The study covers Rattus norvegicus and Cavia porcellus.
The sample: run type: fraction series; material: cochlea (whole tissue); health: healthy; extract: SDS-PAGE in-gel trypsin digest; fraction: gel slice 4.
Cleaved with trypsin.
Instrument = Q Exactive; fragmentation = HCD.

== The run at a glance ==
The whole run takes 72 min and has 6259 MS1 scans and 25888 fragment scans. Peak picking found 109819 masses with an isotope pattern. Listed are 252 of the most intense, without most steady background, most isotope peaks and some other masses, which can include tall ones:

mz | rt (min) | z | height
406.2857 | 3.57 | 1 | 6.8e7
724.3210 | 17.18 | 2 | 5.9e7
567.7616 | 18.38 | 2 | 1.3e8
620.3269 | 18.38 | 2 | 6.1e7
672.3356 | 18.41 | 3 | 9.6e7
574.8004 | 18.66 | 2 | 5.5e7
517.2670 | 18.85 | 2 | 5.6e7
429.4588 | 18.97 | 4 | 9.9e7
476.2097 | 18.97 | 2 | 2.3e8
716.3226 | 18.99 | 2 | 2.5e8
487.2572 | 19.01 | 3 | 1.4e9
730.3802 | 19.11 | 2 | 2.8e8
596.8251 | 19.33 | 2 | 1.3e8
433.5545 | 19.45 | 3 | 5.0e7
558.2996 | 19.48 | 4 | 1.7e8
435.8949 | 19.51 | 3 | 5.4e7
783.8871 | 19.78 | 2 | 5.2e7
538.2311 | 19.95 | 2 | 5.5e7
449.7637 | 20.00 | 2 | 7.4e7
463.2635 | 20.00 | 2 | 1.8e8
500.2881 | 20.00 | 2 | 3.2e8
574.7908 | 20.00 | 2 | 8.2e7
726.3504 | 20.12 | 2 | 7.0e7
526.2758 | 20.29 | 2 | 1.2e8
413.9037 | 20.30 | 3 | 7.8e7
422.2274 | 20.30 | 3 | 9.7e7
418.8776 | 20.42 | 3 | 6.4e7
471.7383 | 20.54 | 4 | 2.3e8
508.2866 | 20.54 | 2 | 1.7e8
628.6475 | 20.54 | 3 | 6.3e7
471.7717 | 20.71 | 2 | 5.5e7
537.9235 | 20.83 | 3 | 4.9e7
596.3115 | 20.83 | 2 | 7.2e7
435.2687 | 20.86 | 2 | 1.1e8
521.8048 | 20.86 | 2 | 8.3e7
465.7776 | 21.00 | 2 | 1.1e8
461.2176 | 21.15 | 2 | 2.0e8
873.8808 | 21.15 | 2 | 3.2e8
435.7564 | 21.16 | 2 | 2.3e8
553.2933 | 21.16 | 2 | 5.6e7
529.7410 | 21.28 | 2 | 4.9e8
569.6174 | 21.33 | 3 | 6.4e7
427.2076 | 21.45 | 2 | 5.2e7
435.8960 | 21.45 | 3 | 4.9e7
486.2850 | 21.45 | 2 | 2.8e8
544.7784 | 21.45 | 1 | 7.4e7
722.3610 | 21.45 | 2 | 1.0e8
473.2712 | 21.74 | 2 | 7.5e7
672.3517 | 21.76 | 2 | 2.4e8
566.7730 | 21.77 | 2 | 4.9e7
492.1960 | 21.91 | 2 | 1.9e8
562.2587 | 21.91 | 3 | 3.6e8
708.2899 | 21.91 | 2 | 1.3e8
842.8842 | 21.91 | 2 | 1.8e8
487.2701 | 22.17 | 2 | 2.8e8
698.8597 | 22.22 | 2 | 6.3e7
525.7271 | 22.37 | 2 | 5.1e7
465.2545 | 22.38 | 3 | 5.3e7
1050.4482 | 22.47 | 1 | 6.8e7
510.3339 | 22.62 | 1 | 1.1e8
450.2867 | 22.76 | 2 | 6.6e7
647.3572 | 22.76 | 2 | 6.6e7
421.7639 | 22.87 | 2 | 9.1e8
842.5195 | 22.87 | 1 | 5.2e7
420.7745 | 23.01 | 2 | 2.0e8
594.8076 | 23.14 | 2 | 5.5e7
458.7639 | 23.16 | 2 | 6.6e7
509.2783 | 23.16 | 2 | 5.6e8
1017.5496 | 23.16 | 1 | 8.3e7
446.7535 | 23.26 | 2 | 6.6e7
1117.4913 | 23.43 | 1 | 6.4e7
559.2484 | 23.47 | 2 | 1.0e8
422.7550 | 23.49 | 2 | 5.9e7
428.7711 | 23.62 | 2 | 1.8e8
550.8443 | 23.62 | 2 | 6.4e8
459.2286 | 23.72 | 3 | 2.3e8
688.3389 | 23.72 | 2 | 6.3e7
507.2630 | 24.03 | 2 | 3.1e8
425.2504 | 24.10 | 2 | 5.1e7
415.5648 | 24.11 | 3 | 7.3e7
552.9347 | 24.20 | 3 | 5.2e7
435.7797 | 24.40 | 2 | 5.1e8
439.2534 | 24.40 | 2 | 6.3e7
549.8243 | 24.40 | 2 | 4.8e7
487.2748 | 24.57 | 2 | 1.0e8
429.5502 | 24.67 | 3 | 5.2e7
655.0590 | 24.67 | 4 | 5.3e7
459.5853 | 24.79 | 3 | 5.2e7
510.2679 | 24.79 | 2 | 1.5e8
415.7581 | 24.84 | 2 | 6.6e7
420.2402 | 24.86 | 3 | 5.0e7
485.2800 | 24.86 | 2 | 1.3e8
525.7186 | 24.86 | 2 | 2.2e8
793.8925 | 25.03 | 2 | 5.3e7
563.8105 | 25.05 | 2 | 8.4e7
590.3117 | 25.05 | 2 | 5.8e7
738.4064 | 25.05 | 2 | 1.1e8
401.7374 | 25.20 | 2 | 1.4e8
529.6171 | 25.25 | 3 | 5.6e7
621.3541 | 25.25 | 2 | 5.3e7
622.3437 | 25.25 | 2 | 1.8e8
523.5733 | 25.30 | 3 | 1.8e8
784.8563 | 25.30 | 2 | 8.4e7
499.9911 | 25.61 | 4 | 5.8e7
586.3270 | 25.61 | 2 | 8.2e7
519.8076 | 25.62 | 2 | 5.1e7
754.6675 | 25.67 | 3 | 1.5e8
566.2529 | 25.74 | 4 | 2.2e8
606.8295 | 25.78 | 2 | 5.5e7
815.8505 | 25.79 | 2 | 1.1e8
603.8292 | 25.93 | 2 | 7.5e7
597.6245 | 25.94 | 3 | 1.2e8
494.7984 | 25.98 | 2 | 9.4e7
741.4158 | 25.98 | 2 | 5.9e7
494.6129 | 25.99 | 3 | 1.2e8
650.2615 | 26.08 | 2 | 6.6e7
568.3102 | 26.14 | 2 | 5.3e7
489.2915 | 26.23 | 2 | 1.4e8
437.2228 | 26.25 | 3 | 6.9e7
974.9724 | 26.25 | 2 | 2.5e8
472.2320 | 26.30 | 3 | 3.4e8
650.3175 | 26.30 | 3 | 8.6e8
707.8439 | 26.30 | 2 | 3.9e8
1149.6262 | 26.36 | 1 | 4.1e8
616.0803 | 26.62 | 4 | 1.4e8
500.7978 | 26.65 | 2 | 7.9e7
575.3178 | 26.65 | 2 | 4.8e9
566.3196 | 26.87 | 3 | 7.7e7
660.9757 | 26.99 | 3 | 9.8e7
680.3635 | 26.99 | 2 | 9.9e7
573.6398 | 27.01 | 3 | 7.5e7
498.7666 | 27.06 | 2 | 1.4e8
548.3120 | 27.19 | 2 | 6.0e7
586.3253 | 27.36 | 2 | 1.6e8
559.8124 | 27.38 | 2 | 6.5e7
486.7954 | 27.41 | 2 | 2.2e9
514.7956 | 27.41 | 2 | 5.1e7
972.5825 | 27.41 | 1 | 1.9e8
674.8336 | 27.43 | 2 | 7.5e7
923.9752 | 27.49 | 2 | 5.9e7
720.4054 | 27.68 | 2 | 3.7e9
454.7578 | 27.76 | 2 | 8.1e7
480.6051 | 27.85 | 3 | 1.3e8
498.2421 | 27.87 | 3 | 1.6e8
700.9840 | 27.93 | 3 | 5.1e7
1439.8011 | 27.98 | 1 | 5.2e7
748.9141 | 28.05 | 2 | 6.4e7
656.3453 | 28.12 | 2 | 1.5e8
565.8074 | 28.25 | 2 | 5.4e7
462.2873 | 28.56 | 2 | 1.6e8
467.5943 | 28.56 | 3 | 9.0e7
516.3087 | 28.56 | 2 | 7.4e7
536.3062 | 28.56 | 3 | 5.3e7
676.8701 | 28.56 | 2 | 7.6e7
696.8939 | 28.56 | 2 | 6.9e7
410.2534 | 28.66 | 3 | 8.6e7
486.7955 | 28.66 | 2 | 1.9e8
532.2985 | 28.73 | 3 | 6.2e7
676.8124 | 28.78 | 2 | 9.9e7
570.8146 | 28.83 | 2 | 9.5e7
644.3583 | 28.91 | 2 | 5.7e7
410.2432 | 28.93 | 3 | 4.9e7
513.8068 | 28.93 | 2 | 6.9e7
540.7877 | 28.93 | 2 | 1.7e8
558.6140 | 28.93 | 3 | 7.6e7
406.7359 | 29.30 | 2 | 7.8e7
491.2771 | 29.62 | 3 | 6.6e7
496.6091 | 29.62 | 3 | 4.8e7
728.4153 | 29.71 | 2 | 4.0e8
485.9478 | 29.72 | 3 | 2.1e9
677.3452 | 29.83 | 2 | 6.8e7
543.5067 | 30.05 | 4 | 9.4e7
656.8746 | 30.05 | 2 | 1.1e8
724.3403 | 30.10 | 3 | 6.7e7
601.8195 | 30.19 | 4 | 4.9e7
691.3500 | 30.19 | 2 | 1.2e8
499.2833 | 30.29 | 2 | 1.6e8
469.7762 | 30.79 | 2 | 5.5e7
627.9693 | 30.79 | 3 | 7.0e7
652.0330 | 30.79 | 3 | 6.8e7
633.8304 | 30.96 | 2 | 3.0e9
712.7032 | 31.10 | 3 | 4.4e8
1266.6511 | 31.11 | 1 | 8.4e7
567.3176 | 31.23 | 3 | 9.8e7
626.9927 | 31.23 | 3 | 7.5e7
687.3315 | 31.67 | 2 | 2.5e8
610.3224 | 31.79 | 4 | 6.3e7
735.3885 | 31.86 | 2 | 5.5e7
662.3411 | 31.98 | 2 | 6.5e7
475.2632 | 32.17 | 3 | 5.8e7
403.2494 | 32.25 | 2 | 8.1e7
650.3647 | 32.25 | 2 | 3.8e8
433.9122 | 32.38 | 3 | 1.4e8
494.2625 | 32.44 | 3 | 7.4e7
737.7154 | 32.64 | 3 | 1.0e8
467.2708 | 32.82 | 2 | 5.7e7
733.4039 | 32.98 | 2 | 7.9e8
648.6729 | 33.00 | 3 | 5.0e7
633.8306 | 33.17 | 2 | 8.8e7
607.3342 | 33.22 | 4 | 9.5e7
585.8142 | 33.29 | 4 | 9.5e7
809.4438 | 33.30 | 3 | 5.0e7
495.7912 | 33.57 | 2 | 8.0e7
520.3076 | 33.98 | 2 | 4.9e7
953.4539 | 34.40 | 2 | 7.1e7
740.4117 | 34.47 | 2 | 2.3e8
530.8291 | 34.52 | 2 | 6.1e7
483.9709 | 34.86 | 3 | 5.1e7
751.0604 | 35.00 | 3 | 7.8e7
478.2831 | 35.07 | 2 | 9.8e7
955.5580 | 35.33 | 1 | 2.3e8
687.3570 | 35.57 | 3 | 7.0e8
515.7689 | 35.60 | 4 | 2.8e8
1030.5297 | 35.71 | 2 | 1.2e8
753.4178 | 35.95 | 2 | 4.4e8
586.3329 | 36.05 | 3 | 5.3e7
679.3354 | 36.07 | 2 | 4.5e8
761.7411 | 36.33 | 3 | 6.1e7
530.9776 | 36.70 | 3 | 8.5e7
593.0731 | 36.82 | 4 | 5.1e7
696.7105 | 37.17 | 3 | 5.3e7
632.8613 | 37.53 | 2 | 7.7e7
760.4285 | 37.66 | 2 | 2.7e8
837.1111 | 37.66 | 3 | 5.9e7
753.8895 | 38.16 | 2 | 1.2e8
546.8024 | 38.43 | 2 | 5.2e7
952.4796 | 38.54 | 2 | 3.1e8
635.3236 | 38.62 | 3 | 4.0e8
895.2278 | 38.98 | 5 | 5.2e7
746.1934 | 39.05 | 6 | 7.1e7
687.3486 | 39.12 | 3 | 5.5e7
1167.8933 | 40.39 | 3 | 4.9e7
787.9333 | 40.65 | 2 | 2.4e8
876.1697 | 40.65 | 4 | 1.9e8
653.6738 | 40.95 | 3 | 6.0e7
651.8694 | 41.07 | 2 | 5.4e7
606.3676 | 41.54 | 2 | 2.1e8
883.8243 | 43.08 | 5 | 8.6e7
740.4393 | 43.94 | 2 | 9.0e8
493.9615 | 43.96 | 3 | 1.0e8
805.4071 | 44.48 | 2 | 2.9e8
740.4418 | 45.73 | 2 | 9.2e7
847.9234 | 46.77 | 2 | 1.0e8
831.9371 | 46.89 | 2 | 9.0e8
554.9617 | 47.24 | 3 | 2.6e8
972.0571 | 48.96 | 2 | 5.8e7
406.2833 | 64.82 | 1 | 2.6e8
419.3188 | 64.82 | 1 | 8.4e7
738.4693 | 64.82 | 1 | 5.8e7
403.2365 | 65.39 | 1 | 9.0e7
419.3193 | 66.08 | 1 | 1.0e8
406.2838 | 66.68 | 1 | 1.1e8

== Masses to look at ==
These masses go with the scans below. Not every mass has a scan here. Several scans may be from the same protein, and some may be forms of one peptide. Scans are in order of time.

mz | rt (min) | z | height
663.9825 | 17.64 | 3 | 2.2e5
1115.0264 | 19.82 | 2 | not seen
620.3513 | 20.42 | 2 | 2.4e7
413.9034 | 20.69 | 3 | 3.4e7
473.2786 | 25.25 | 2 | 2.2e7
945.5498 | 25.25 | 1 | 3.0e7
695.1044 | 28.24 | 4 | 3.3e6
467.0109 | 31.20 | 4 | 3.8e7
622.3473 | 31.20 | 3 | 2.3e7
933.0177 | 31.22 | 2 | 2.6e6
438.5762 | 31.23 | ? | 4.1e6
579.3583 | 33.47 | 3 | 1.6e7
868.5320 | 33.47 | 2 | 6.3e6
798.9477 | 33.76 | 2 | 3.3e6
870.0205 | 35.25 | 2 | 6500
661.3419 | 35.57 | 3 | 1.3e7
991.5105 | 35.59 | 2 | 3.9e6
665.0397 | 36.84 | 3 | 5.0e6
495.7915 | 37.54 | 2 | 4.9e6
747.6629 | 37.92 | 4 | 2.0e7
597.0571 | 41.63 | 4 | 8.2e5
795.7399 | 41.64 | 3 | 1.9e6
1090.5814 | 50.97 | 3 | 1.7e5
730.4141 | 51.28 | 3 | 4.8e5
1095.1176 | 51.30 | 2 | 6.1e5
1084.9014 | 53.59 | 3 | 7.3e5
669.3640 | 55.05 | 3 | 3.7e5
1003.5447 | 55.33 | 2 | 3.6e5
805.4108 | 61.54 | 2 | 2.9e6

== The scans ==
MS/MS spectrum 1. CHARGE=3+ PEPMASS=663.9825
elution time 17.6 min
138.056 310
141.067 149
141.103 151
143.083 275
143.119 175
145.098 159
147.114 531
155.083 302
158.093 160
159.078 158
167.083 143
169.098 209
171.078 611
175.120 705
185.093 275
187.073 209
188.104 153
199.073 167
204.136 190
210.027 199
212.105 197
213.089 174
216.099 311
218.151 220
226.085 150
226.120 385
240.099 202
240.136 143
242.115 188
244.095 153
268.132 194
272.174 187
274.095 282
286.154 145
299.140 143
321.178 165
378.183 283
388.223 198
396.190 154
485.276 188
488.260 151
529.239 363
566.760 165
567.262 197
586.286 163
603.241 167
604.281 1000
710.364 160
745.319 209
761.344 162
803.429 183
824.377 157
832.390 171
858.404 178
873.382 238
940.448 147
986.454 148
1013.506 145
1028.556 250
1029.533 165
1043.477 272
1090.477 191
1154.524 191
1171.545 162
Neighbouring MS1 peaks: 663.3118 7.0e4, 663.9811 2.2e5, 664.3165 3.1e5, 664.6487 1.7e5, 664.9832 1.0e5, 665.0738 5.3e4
Fragment annotation: 147.114 y1+ +K; 218.151 y2+ +A; 378.183 y3+ +C[Carbamidomethyl]; 604.281 y5+ +PE; 566.760 y9++; 216.099 b2+ +TN; 858.404 b8+; 986.454 b9+ +Q; 199.073 b2-NH3+; 188.104 a2+; 529.239 int. DQRE; 567.262 y9++ isotope
Top hit: TNQGLQTDQREDPEC[Carbamidomethyl]AK
Probability correct: 75%
Other possibilities: nothing close
Protein: Complement C3 (C3, P01026), if the peptide is right

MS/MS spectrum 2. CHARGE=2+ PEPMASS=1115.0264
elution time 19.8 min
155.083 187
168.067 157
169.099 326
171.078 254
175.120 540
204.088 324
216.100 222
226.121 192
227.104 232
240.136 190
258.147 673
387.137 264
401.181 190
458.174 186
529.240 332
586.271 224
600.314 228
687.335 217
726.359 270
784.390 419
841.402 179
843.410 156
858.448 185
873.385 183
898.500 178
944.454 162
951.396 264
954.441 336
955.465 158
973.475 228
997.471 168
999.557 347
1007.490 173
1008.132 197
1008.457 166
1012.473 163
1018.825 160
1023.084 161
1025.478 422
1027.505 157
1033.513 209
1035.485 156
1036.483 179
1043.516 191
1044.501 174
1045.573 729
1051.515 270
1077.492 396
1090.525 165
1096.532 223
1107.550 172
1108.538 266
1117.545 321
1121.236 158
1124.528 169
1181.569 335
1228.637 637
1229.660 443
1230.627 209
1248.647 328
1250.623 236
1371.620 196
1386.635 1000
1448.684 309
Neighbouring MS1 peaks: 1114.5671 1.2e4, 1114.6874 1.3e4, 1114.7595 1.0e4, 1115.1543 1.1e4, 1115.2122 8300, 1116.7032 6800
Fragment annotation: 258.147 y3+ +PAA; 843.410 y8+; 216.100 b2+ +TN; 401.181 b4+ +QG; 1386.635 b12+; 240.136 y3-H2O+
Top hit: TNQGLQTDQREDPEC[Carbamidomethyl]AKPAA
Probability correct: 70%
Other possibilities: nothing close
Protein: Complement C3 (C3, P01026), if the peptide is right

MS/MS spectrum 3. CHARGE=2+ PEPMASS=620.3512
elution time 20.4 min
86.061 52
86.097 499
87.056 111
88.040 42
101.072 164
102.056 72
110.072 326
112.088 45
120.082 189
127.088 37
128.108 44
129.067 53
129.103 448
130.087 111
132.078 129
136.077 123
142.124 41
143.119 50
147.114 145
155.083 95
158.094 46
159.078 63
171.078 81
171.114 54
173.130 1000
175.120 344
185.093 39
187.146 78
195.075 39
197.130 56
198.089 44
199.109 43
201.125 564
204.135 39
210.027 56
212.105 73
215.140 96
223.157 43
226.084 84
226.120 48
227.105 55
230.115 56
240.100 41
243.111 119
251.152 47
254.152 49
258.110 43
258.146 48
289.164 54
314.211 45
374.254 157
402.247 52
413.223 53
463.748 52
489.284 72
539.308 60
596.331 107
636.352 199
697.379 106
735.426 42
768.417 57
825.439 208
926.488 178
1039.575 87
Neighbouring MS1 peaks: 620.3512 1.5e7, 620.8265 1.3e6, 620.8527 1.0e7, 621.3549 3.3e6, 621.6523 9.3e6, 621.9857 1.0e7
Fragment annotation: 175.120 y1+ +R; 289.164 y2+ +N; 402.247 y3+ +L; 539.308 y4+ +H; 596.331 y5+ +G; 697.379 y6+ +T; 768.417 y7+ +A; 825.439 y8+ +G; 413.223 y8++; 926.488 y9+ +T; 463.748 y9++; 1039.575 y10+ +L; 201.125 b2+ +TV; 314.211 b3+ +L; 158.094 y1-NH3+; 173.130 a2+; 101.072 int. GA-CO; 129.067 int. GA; 159.078 int. TG; 187.146 int. LT-CO; 197.130 int. LT-H2O; 212.105 int. TGA-H2O; 215.140 int. LT; 223.157 int. HL-CO; 230.115 int. TGA; 251.152 int. HL; 86.097 imm. L/I; 87.056 imm. N; 110.072 imm. H; 112.088 imm. R-NH3
Top hit: TVLTGATGHLNR
Probability correct: 99%
Other possibilities: nothing close
Protein: Complement C3 (C3, P01026)

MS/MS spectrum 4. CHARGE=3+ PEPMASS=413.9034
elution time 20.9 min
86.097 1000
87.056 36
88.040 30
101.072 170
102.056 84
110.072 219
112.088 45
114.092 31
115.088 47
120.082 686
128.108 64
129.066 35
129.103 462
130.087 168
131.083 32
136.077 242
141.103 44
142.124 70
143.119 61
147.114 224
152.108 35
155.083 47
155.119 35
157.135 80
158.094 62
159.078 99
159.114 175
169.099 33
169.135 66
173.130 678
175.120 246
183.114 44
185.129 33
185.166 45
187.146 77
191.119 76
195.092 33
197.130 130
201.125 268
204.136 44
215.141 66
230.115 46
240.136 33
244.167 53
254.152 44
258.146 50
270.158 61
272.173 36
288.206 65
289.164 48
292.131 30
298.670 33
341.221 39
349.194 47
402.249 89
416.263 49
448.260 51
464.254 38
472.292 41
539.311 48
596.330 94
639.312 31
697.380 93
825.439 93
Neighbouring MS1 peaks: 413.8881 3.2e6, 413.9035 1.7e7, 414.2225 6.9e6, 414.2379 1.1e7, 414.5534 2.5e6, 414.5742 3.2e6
The same neutral mass as scan 3, in a different charge state and at about the same time. Recurring here: scan 3's b2+, y1+, y2+, y3+, y4+, y5+, y6+ and y8+.
Fragment annotation: 175.120 y1+ +R; 289.164 y2+ +N; 402.249 y3+ +L; 539.311 y4+ +H; 270.158 y4++; 596.330 y5+ +G; 298.670 y5++; 697.380 y6+ +T; 349.194 y6++; 825.439 y8+ +GA; 201.125 b2+ +TV; 158.094 y1-NH3+; 183.114 b2-H2O+; 173.130 a2+; 101.072 int. GA-CO; 129.066 int. GA; 131.083 int. TG-CO; 159.078 int. TG; 187.146 int. LT-CO; 197.130 int. LT-H2O; 215.141 int. LT; 230.115 int. TGA; 86.097 imm. L/I; 87.056 imm. N; 110.072 imm. H; 112.088 imm. R-NH3
Top hit: TVLTGATGHLNR
Probability correct: 99%
Other possibilities: nothing close
Protein: Complement C3 (C3, P01026)

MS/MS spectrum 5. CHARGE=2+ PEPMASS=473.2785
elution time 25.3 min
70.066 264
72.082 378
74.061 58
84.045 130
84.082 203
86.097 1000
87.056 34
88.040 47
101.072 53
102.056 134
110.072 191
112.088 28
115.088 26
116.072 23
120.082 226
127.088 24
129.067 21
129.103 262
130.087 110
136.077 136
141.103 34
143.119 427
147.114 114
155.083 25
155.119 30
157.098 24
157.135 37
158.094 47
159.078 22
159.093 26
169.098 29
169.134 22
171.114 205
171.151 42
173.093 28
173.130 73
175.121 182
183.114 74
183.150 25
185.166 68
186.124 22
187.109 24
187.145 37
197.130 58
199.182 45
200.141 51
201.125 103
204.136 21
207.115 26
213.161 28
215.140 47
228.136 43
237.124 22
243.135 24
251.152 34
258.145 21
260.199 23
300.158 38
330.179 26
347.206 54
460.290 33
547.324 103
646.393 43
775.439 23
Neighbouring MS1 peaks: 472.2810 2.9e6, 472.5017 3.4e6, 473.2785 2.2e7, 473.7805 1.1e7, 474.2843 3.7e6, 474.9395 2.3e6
Fragment annotation: 175.121 y1+ +R; 347.206 y3+ +TA; 460.290 y4+ +I; 547.324 y5+ +S; 646.393 y6+ +V; 775.439 y7+ +E; 171.114 b2+ +GL; 300.158 b3+ +E; 158.094 y1-NH3+; 330.179 y3-NH3+; 143.119 a2+; 155.083 int. TA-H2O; 169.098 int. VS-H2O; 173.093 int. TA; 173.130 int. SI-CO; 183.114 int. SI-H2O; 187.109 int. VS; 187.145 int. IT-CO; 197.130 int. IT-H2O; 201.125 int. SI; 215.140 int. IT; 243.135 int. LE; 72.082 imm. V; 74.061 imm. T; 84.045 imm. E-H2O; 86.097 imm. L/I; 102.056 imm. E; 112.088 imm. R-NH3
Top hit: GLEVSITAR
Probability correct: 99%
Other possibilities: nothing close
Protein: Complement C3 (C3, P01026)

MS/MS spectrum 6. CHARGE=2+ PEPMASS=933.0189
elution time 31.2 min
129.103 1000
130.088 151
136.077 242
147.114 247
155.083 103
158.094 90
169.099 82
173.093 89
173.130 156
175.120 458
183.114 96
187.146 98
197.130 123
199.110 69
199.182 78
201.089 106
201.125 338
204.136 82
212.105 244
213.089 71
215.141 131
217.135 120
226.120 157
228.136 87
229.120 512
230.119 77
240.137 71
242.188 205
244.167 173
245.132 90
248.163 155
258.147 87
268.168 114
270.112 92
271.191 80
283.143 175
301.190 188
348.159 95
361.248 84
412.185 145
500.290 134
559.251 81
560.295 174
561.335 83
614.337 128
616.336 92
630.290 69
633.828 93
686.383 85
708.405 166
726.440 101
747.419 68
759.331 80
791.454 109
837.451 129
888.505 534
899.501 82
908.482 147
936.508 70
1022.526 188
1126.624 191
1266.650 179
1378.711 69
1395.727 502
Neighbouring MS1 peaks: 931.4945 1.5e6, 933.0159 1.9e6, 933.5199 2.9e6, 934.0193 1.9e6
Fragment annotation: 175.120 y1+ +R; 686.383 y5+; 899.501 y7+ +NV; 1126.624 y9+ +NL; 1395.727 y12+ +PGD; 229.120 b2+ +VE; 158.094 y1-NH3+; 1378.711 y12-NH3+; 837.451 b15-NH3++; 201.125 a2+; 270.112 int. PGD
Top hit: VELKPGDNLNVNFHLR
Probability correct: 90%
Other possibilities: nothing close
Protein: Complement C3 (C3, P01026)

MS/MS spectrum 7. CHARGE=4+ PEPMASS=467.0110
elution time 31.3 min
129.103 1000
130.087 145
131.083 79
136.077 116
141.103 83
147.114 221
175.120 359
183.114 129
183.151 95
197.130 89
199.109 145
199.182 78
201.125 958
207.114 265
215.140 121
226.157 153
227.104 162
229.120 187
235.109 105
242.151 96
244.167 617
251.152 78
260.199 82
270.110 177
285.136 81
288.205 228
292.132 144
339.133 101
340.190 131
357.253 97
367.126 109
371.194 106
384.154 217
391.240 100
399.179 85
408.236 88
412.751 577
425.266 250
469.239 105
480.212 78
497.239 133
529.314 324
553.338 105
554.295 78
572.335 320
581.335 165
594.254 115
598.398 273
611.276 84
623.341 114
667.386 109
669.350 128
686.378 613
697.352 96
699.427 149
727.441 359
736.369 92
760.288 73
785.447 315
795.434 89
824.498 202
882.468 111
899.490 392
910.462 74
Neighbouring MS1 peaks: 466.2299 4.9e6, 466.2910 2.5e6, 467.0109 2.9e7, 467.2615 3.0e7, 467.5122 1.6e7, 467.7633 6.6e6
Same neutral mass as scan 6, at another charge and at about the same time. The peaks in common include that scan's b2+, y1+, y5+ and y7+.
Fragment annotation: 175.120 y1+ +R; 288.205 y2+ +L; 425.266 y3+ +H; 572.335 y4+ +F; 686.378 y5+ +N; 785.447 y6+ +V; 899.490 y7+ +N; 229.120 b2+ +VE; 408.236 y3-NH3+; 669.350 y5-NH3+; 882.468 y7-NH3+; 201.125 a2+; 270.110 int. PGD; 384.154 int. PGDN; 399.179 int. NFH; 497.239 int. PGDNL
Top hit: VELKPGDNLNVNFHLR
Probability correct: 99%
Other possibilities: nothing close
Protein: Complement C3 (C3, P01026)

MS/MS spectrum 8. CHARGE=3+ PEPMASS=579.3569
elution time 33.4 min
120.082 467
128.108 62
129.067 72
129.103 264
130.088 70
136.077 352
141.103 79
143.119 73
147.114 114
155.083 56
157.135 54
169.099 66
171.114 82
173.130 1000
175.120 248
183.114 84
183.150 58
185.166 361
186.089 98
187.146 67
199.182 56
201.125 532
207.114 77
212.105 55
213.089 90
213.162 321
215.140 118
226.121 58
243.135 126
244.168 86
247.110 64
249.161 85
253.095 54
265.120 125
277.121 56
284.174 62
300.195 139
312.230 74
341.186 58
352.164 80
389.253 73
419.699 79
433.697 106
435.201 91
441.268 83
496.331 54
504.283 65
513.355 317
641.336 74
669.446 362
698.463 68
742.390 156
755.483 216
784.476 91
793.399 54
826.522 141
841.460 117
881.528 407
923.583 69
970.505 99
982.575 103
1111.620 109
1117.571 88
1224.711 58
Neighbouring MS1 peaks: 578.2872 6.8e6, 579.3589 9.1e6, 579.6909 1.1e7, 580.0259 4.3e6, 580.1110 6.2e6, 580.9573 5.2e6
Fragment annotation: 175.120 y1+ +R; 513.355 y4+ +PIK; 669.446 y6+ +GV; 784.476 y7+ +D; 881.528 y8+ +P; 441.268 y8++; 982.575 y9+ +T; 1111.620 y10+ +E; 1224.711 y11+ +I; 201.125 b2+ +TV; 300.195 b3+ +V; 496.331 y4-NH3+; 183.114 b2-H2O+; 173.130 a2+; 312.230 int. VVI
Top hit: TVVIVIETPDGVPIKR
Probability correct: 99%
Other possibilities: nothing close
Protein: Complement C3 (C3, P01026)

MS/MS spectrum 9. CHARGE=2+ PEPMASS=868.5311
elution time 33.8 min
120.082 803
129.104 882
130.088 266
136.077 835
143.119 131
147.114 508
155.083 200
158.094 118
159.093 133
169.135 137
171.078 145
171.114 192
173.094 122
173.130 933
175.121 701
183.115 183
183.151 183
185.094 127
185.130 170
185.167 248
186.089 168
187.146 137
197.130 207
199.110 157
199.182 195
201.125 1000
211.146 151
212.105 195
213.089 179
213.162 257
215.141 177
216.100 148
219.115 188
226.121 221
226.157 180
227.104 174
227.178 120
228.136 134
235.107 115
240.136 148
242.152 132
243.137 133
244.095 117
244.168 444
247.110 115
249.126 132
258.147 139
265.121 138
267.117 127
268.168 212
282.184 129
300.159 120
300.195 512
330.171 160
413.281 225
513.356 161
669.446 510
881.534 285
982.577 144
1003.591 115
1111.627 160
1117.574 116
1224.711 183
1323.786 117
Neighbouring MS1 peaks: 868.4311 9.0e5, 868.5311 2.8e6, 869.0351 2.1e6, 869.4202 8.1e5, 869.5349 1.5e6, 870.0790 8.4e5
The same neutral mass as scan 8, at another charge and at about the same time. Recurring here: that scan's b3+, y1+, y4+, y6+, y8+, y9+, y10+ and y11+.
Fragment annotation: 175.121 y1+ +R; 513.356 y4+ +PIK; 669.446 y6+ +GV; 881.534 y8+ +PD; 982.577 y9+ +T; 1111.627 y10+ +E; 1224.711 y11+ +I; 1323.786 y12+ +V; 201.125 b2+ +TV; 300.195 b3+ +V; 413.281 b4+ +I; 158.094 y1-NH3+; 183.115 b2-H2O+; 282.184 b3-H2O+; 173.130 a2+
Top hit: TVVIVIETPDGVPIKR
Probability correct: 99%
Other possibilities: nothing close
Protein: Complement C3 (C3, P01026)

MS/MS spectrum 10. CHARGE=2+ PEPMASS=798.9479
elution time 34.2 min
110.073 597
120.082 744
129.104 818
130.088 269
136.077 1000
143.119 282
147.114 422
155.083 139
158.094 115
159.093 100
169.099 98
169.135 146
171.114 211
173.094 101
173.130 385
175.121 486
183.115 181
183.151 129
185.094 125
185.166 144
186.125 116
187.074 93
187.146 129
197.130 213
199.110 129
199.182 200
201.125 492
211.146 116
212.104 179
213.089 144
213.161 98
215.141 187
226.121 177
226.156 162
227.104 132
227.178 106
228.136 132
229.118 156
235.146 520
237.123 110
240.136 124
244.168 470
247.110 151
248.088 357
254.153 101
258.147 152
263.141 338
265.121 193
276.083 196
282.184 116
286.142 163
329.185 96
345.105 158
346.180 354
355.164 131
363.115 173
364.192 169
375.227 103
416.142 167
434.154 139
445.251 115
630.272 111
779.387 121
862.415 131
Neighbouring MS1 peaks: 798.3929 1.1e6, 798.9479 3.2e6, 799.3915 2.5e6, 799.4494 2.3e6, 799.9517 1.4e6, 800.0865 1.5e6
Fragment annotation: 147.114 y1+ +K; 375.227 y3+ +VE; 263.141 b2+ +YV; 364.192 b3+ +T; 129.104 y1-H2O+; 130.088 y1-NH3+; 258.147 y2-H2O+; 346.180 b3-H2O+; 445.251 b4-H2O+; 235.146 a2+; 329.185 int. GATV; 120.082 imm. F; 136.077 imm. Y
Top hit: YVTVVANFGATVVEK
Probability correct: 90%
Other possibilities: nothing close
Protein: Complement C3 (C3, P01026)

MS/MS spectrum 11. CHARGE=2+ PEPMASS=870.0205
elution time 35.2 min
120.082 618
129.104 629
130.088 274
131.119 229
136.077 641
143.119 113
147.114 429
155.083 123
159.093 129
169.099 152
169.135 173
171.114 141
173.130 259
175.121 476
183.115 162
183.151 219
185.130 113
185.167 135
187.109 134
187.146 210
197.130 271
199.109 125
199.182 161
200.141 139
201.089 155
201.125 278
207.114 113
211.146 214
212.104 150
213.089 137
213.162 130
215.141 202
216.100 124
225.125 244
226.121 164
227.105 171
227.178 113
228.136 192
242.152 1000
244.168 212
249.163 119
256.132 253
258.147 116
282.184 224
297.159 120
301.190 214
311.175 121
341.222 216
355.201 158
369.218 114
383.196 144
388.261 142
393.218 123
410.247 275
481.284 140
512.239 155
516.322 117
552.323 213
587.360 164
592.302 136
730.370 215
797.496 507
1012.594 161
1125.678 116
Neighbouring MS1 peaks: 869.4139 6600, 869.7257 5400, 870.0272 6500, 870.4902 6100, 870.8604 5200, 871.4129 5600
Fragment annotation: 147.114 y1+ +K; 388.261 y4+ +AAV; 516.322 y5+ +Q; 587.360 y6+ +A; 797.496 y8+ +PL; 1012.594 y10+ +SQ; 1125.678 y11+ +L; 242.152 b2+ +LQ; 341.222 b3+ +V; 129.104 y1-H2O+; 130.088 y1-NH3+; 225.125 b2-NH3+; 410.247 b4-H2O+; 282.184 int. PLA; 481.284 int. PLAQA; 552.323 int. PLAQAA
Top hit: LQVSSVLSQPLAQAAVK
Probability correct: 99%
Other possibilities: nothing close
Protein: Dolichyl-diphosphooligosaccharide--protein glycosyltransferase subunit 2 (Rpn2, P25235)

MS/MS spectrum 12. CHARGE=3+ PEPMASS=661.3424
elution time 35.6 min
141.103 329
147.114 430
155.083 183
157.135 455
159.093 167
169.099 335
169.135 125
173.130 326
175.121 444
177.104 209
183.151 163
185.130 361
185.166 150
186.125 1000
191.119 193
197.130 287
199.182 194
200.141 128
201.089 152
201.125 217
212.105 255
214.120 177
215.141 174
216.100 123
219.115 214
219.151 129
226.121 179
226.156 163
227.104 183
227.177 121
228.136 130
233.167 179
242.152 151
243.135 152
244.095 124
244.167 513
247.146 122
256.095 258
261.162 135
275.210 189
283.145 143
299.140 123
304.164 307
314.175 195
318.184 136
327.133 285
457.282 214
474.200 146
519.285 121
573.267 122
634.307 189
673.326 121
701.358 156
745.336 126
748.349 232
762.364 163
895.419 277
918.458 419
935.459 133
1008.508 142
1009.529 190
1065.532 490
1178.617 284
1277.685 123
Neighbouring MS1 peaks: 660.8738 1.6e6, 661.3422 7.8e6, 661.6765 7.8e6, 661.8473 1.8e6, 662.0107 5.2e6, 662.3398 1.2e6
Fragment annotation: 147.114 y1+ +K; 275.210 y2+ +K; 519.285 y4+ +ED; 634.307 y5+ +D; 762.364 y6+ +Q; 918.458 y8+ +GV; 1065.532 y9+ +F; 1178.617 y10+ +I; 1277.685 y11+ +V; 214.120 b2+ +NV; 745.336 y6-NH3+; 186.125 a2+; 318.184 int. AFV
Top hit: NVDGTAFVIFGVQDEDKK
Probability correct: 99%
Other possibilities: nothing close
Protein: Complement C3 (C3, P01026)

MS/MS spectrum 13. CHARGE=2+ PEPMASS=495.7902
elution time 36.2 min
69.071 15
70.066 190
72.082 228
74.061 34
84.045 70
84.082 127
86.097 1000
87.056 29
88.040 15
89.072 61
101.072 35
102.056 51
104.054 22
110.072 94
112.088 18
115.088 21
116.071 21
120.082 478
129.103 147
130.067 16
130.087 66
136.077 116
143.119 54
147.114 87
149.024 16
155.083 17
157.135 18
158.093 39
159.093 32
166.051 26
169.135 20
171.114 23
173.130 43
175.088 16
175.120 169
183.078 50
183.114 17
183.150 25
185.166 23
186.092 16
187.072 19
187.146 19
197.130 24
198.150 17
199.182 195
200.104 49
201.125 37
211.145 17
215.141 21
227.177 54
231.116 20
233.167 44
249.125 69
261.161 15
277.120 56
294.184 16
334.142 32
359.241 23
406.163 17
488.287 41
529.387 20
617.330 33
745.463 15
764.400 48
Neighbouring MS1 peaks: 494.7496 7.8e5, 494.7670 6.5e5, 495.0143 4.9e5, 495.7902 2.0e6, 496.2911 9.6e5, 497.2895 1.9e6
Fragment annotation: 175.120 y1+ +R; 359.241 y3+ +LA; 488.287 y4+ +E; 617.330 y5+ +E; 764.400 y6+ +F; 227.177 b2+ +LL; 158.093 y1-NH3+; 199.182 a2+; 233.167 int. LF-CO; 249.125 int. FE-CO; 261.161 int. LF; 277.120 int. FE; 406.163 int. FEE; 84.045 imm. E-H2O; 86.097 imm. L/I; 102.056 imm. E; 112.088 imm. R-NH3; 120.082 imm. F
Top hit: LLFEELAR
Probability correct: 98%
Other possibilities: nothing close
Protein: Pyruvate kinase PKM (Pkm, P11980)

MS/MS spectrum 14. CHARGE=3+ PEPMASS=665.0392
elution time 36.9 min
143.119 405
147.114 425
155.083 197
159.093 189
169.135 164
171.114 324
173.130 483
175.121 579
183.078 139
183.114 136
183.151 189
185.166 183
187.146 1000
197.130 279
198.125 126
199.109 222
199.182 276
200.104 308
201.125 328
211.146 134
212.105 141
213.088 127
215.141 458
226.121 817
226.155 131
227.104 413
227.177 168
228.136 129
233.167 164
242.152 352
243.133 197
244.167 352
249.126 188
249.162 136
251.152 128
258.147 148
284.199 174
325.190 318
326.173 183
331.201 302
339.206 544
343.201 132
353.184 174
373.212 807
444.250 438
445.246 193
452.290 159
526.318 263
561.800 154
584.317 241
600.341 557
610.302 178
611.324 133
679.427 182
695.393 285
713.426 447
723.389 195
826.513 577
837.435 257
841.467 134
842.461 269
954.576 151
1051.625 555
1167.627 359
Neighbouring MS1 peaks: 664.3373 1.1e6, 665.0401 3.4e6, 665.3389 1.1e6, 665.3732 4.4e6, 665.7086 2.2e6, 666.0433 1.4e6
Fragment annotation: 147.114 y1+ +K; 331.201 y3+ +PS; 445.246 y4+ +N; 695.393 y6+ +HL; 842.461 y7+ +F; 1167.627 y10+ +PEV; 584.317 y10++; 215.141 b2+ +TL; 343.201 b3+ +Q; 197.130 b2-H2O+; 325.190 b3-H2O+; 326.173 b3-NH3+; 679.427 b7-H2O+; 187.146 a2+; 242.152 int. AGL; 284.199 int. GLL; 610.302 int. PEVFH; 723.389 int. PEVFHL
Top hit: TLQAGLLEPEVFHLNPSK
Probability correct: 90%
Other possibilities: nothing close
Protein: Carnitine O-palmitoyltransferase 2, mitochondrial (Cpt2, P18886)

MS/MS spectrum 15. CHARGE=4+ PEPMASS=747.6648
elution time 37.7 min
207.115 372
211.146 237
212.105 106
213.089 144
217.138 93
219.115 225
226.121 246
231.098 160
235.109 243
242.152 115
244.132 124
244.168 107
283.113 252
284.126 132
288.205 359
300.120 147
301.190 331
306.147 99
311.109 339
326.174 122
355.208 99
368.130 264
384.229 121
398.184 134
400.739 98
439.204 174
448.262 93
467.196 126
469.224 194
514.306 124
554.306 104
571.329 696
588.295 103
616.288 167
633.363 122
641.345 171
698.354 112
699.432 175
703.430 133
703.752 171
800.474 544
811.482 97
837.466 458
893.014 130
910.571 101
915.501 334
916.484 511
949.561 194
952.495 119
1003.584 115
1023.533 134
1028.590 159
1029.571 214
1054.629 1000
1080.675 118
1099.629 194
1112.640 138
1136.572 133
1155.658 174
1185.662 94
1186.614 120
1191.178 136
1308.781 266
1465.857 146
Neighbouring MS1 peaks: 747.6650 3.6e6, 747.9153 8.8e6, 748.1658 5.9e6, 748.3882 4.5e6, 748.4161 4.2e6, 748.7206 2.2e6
Fragment annotation: 288.205 y2+ +IR; 514.306 y4+ +PE; 571.329 y5+ +G; 699.432 y6+ +K; 800.474 y7+ +T; 400.739 y7++; 915.501 y8+ +D; 1028.590 y9+ +L; 1099.629 y10+ +A; 1465.857 y14+; 811.482 y15++ +R; 893.014 y16++ +Y; 949.561 y17++ +L; 1054.629 y19++ +PI; 703.430 y19+++; 1155.658 y21++ +SD; 1191.178 y22++ +A; 244.132 b3+ +AAT; 554.306 y5-NH3+; 226.121 b3-H2O+; 242.152 int. AVA; 284.126 int. GPE; 300.120 int. SDP; 306.147 int. SFA; 326.174 int. DPI; 384.229 int. TKGP
Top hit: AATESFASDPILYRPVAVALDTKGPEIR
Probability correct: 99%
Other possibilities: nothing close
Protein: Pyruvate kinase PKM (Pkm, P11980)

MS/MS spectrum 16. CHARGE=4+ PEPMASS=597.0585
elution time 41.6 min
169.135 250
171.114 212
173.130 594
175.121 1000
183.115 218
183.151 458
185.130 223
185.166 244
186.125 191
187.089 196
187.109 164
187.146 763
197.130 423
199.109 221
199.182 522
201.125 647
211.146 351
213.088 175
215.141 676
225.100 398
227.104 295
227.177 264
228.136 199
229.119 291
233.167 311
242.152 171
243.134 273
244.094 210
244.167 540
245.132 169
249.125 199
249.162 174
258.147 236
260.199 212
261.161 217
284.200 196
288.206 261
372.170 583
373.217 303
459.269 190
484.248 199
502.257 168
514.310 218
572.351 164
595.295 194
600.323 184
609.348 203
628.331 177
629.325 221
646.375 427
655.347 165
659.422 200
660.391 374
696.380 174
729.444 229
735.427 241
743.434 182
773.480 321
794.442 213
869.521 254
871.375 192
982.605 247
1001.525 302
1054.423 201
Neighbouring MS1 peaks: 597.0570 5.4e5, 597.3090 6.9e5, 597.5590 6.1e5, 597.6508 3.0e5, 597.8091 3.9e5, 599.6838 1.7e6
Fragment annotation: 187.109 y3++ +PEK; 502.257 y4+ +E; 743.434 y6+ +LK; 1001.525 y8+ +EE; 225.100 b2+ +SH; 372.170 b3+ +F; 871.375 b7+; 258.147 y2-H2O+; 484.248 y4-H2O+
Top hit: SHFPESWLWTIEELKEPEK
Probability correct: 90%
Other possibilities: nothing close
Protein: Complement C3 (C3, P01026)

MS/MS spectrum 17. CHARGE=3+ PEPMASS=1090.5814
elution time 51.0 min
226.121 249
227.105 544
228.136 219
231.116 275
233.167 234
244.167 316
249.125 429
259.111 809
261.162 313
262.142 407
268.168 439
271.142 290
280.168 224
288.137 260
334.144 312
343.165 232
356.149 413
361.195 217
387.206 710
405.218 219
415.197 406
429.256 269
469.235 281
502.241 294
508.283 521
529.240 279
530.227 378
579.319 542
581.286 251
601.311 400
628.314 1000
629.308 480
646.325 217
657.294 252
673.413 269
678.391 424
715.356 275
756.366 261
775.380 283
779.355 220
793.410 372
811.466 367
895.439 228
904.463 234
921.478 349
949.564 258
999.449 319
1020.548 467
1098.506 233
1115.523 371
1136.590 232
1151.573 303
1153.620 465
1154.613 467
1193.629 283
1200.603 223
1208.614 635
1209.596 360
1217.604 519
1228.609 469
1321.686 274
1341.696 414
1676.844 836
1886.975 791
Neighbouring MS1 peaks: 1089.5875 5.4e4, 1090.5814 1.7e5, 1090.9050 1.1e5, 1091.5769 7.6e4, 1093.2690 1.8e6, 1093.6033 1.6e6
Fragment annotation: 779.355 y6+; 1217.604 y10+; 895.439 b8+; 1115.523 b10+ +YG; 1228.609 b11+ +I; 1341.696 b12+ +L; 601.311 y5-CH4SO+; 715.356 y6-CH4SO+; 1200.603 y10-NH3+; 1098.506 b10-NH3+; 904.463 b16-NH3++
Top hit: DILSSHNQYGILPLSWNIPELVNM[Oxidation]GQWK as its M+1 isotope
Probability correct: 50%
Other possibilities: nothing close
Protein: Complement C3 (C3, P01026), if the peptide is right

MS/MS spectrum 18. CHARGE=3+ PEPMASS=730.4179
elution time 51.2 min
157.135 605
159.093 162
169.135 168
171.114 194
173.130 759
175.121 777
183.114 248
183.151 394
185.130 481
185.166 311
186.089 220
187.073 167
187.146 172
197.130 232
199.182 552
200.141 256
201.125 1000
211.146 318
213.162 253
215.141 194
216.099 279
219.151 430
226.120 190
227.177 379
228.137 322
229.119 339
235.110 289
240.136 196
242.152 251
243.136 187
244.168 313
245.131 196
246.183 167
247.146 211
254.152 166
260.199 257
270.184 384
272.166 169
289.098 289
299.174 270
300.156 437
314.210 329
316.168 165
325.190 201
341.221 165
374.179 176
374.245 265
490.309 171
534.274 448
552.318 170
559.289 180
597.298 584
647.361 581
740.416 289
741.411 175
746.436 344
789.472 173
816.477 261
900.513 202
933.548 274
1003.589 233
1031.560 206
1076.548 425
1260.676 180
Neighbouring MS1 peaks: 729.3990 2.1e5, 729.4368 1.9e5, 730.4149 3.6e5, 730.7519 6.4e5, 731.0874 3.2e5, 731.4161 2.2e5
Fragment annotation: 246.183 y2+ +VK; 374.245 y4+ +GA; 534.274 y5+ +C[Carbamidomethyl]; 647.361 y6+ +L; 746.436 y7+ +V; 1076.548 y10+ +DSQ; 1260.676 y12+ +AI; 247.146 b2+ +VF; 816.477 b8+; 316.168 b3-H2O+; 219.151 a2+
Top hit: VFSLAANLIAIDSQVLC[Carbamidomethyl]GAVK
Probability correct: 90%
Other possibilities: nothing close
Protein: a variant or close relative of Complement C3 (C3, P01026)

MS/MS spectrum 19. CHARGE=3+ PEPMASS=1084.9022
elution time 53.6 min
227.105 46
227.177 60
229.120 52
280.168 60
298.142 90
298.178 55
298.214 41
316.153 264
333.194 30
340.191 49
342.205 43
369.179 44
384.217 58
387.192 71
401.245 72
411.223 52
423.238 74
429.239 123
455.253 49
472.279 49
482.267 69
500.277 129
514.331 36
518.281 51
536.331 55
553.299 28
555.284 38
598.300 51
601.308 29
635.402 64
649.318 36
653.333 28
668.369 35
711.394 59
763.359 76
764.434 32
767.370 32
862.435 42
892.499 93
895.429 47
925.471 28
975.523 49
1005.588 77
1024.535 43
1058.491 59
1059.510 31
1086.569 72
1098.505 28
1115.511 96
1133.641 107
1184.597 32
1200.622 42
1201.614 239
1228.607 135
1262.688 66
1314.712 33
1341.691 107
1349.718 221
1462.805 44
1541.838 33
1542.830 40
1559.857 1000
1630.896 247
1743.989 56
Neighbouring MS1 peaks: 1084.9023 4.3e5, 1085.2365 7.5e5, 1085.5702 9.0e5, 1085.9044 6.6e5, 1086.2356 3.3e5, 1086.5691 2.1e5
Fragment annotation: 333.194 y2+ +WK; 518.281 y4+ +GQ; 649.318 y5+ +M; 763.359 y6+ +N; 862.435 y7+ +V; 975.523 y8+ +L; 1201.614 y10+ +PE; 601.308 y10++; 1314.712 y11+ +I; 229.120 b2+ +DI; 342.205 b3+ +L; 429.239 b4+ +S; 653.333 b6+ +SH; 767.370 b7+ +N; 895.429 b8+ +Q; 1058.491 b9+ +Y; 1115.511 b10+ +G; 1228.607 b11+ +I; 1341.691 b12+ +L; 1086.569 y9-H2O+; 1184.597 y10-NH3+; 411.223 b4-H2O+; 1098.505 b10-NH3+; 401.245 a4+; 280.168 int. PLS-H2O; 298.178 int. PLS; 340.191 int. IPE; 553.299 int. PELVN; 598.300 int. PLSWN
Top hit: DILSSHNQYGILPLSWNIPELVNMGQWK
Probability correct: 99%
Other possibilities: nothing close
Protein: Complement C3 (C3, P01026)

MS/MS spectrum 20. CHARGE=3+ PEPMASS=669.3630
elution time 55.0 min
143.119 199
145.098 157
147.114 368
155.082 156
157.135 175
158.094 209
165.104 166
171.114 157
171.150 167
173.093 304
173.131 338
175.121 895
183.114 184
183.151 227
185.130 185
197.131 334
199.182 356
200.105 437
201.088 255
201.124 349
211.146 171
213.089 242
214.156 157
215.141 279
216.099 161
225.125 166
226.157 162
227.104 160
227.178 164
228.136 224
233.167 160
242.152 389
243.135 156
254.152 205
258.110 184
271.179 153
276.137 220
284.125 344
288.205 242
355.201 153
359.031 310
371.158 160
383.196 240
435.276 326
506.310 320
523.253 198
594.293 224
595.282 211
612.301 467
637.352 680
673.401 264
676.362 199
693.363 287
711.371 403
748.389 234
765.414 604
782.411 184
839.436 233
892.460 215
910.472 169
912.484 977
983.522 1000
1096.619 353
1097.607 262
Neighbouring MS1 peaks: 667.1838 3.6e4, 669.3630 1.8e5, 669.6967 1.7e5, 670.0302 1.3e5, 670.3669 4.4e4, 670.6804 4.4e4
Fragment annotation: 175.121 y1+ +R; 288.205 y2+ +L; 435.276 y3+ +F; 506.310 y4+ +A; 637.352 y5+ +M; 765.414 y6+ +Q; 912.484 y7+ +F; 983.522 y8+ +A; 242.152 b2+ +QL; 612.301 b6+; 711.371 b7+ +V; 782.411 b8+ +A; 910.472 b9+ +Q; 158.094 y1-NH3+; 271.179 y2-NH3+; 748.389 y6-NH3+; 225.125 b2-NH3+; 523.253 b5-H2O+; 594.293 b6-H2O+; 595.282 b6-NH3+; 693.363 b7-H2O+; 892.460 b9-H2O+; 214.156 a2+; 143.119 int. AV-CO; 157.135 int. LA-CO; 171.114 int. AV; 173.131 int. LS-CO; 183.114 int. LS-H2O; 185.130 int. LA; 200.105 int. AQ; 201.124 int. LS; 213.089 int. PD; 276.137 int. FQ; 284.125 int. PDA; 371.158 int. SPDA; 383.196 int. PDAV
Top hit: QLSPDAVAQLAFQMAFLR
Probability correct: 99%
Other possibilities: nothing close
Protein: Carnitine O-palmitoyltransferase 2, mitochondrial (Cpt2, P18886)

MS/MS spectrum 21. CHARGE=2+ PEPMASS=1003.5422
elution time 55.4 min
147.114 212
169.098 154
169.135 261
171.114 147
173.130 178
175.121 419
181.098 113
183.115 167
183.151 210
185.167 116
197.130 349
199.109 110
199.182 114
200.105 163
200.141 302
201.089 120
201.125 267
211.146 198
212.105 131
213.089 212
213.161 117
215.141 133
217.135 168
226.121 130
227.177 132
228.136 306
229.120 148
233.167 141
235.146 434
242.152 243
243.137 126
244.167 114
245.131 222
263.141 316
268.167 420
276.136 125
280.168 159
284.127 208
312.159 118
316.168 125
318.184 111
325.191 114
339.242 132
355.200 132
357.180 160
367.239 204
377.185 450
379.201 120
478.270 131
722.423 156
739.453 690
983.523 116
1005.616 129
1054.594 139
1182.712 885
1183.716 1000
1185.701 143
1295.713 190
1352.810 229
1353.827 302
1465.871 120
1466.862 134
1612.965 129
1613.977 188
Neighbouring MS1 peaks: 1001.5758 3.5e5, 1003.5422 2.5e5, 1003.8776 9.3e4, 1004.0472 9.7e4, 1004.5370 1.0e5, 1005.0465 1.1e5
The same neutral mass as scan 20, in a different charge state and at about the same time. The peaks in common include that scan's b2+, y1+ and y8+.
Fragment annotation: 175.121 y1+ +R; 983.523 y8+; 1295.713 y11+ +AQL; 242.152 b2+ +QL; 312.159 b3-NH3+
Top hit: QLSPDAVAQLAFQMAFLR
Probability correct: 60%
Other possibilities: nothing close
Protein: Carnitine O-palmitoyltransferase 2, mitochondrial (Cpt2, P18886), if the peptide is right

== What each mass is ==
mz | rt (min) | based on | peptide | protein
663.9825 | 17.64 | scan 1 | TNQGLQTDQREDPEC[Carbamidomethyl]AK (uncertain) | C3, if the peptide is right
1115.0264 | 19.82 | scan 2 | TNQGLQTDQREDPEC[Carbamidomethyl]AKPAA (uncertain) | C3, if the peptide is right
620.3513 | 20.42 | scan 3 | TVLTGATGHLNR | C3
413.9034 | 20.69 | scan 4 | TVLTGATGHLNR | C3
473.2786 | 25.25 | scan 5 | GLEVSITAR | C3
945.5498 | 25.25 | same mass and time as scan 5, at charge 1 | GLEVSITAR | C3
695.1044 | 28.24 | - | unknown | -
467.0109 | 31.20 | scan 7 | VELKPGDNLNVNFHLR | C3
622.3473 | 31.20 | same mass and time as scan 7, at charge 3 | VELKPGDNLNVNFHLR | C3
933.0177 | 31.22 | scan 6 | VELKPGDNLNVNFHLR | C3
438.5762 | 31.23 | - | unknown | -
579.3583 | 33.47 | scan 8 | TVVIVIETPDGVPIKR | C3
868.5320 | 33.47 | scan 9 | TVVIVIETPDGVPIKR | C3
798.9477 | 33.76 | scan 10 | YVTVVANFGATVVEK | C3
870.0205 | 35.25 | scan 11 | LQVSSVLSQPLAQAAVK | Rpn2
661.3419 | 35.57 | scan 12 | NVDGTAFVIFGVQDEDKK | C3
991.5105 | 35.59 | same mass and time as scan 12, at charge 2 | NVDGTAFVIFGVQDEDKK | C3
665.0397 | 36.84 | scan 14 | TLQAGLLEPEVFHLNPSK | Cpt2
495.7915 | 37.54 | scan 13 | LLFEELAR | Pkm
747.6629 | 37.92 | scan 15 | AATESFASDPILYRPVAVALDTKGPEIR | Pkm
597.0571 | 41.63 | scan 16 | SHFPESWLWTIEELKEPEK | C3
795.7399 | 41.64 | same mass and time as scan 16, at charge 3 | SHFPESWLWTIEELKEPEK | C3
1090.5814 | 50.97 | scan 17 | DILSSHNQYGILPLSWNIPELVNM[Oxidation]GQWK as its M+1 isotope (uncertain) | C3, if the peptide is right
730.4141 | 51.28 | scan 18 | VFSLAANLIAIDSQVLC[Carbamidomethyl]GAVK | a variant or close relative of C3
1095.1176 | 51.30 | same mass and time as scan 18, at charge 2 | VFSLAANLIAIDSQVLC[Carbamidomethyl]GAVK | a variant or close relative of C3
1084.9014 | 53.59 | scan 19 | DILSSHNQYGILPLSWNIPELVNMGQWK | C3
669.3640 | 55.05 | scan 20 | QLSPDAVAQLAFQMAFLR | Cpt2
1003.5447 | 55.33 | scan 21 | QLSPDAVAQLAFQMAFLR (uncertain) | Cpt2, if the peptide is right
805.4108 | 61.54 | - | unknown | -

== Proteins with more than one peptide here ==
- Scans 3, 4, 5, 6, 7, 8, 9, 10, 12, 16, 18 and 19: 9 peptides of Complement C3 (C3, P01026) or of its close relatives. Scans 1, 2 and 17 may belong here too.
- Scans 13 and 15: 2 peptides of Pyruvate kinase PKM (Pkm, P11980). These scans cover residues 93-120 and 393-400 of its 531 residues.
- Scans 14 and 20: 2 peptides of Carnitine O-palmitoyltransferase 2, mitochondrial (Cpt2, P18886). These scans cover residues 165-182 and 460-477 of its 658 residues. Scan 21 may belong here too.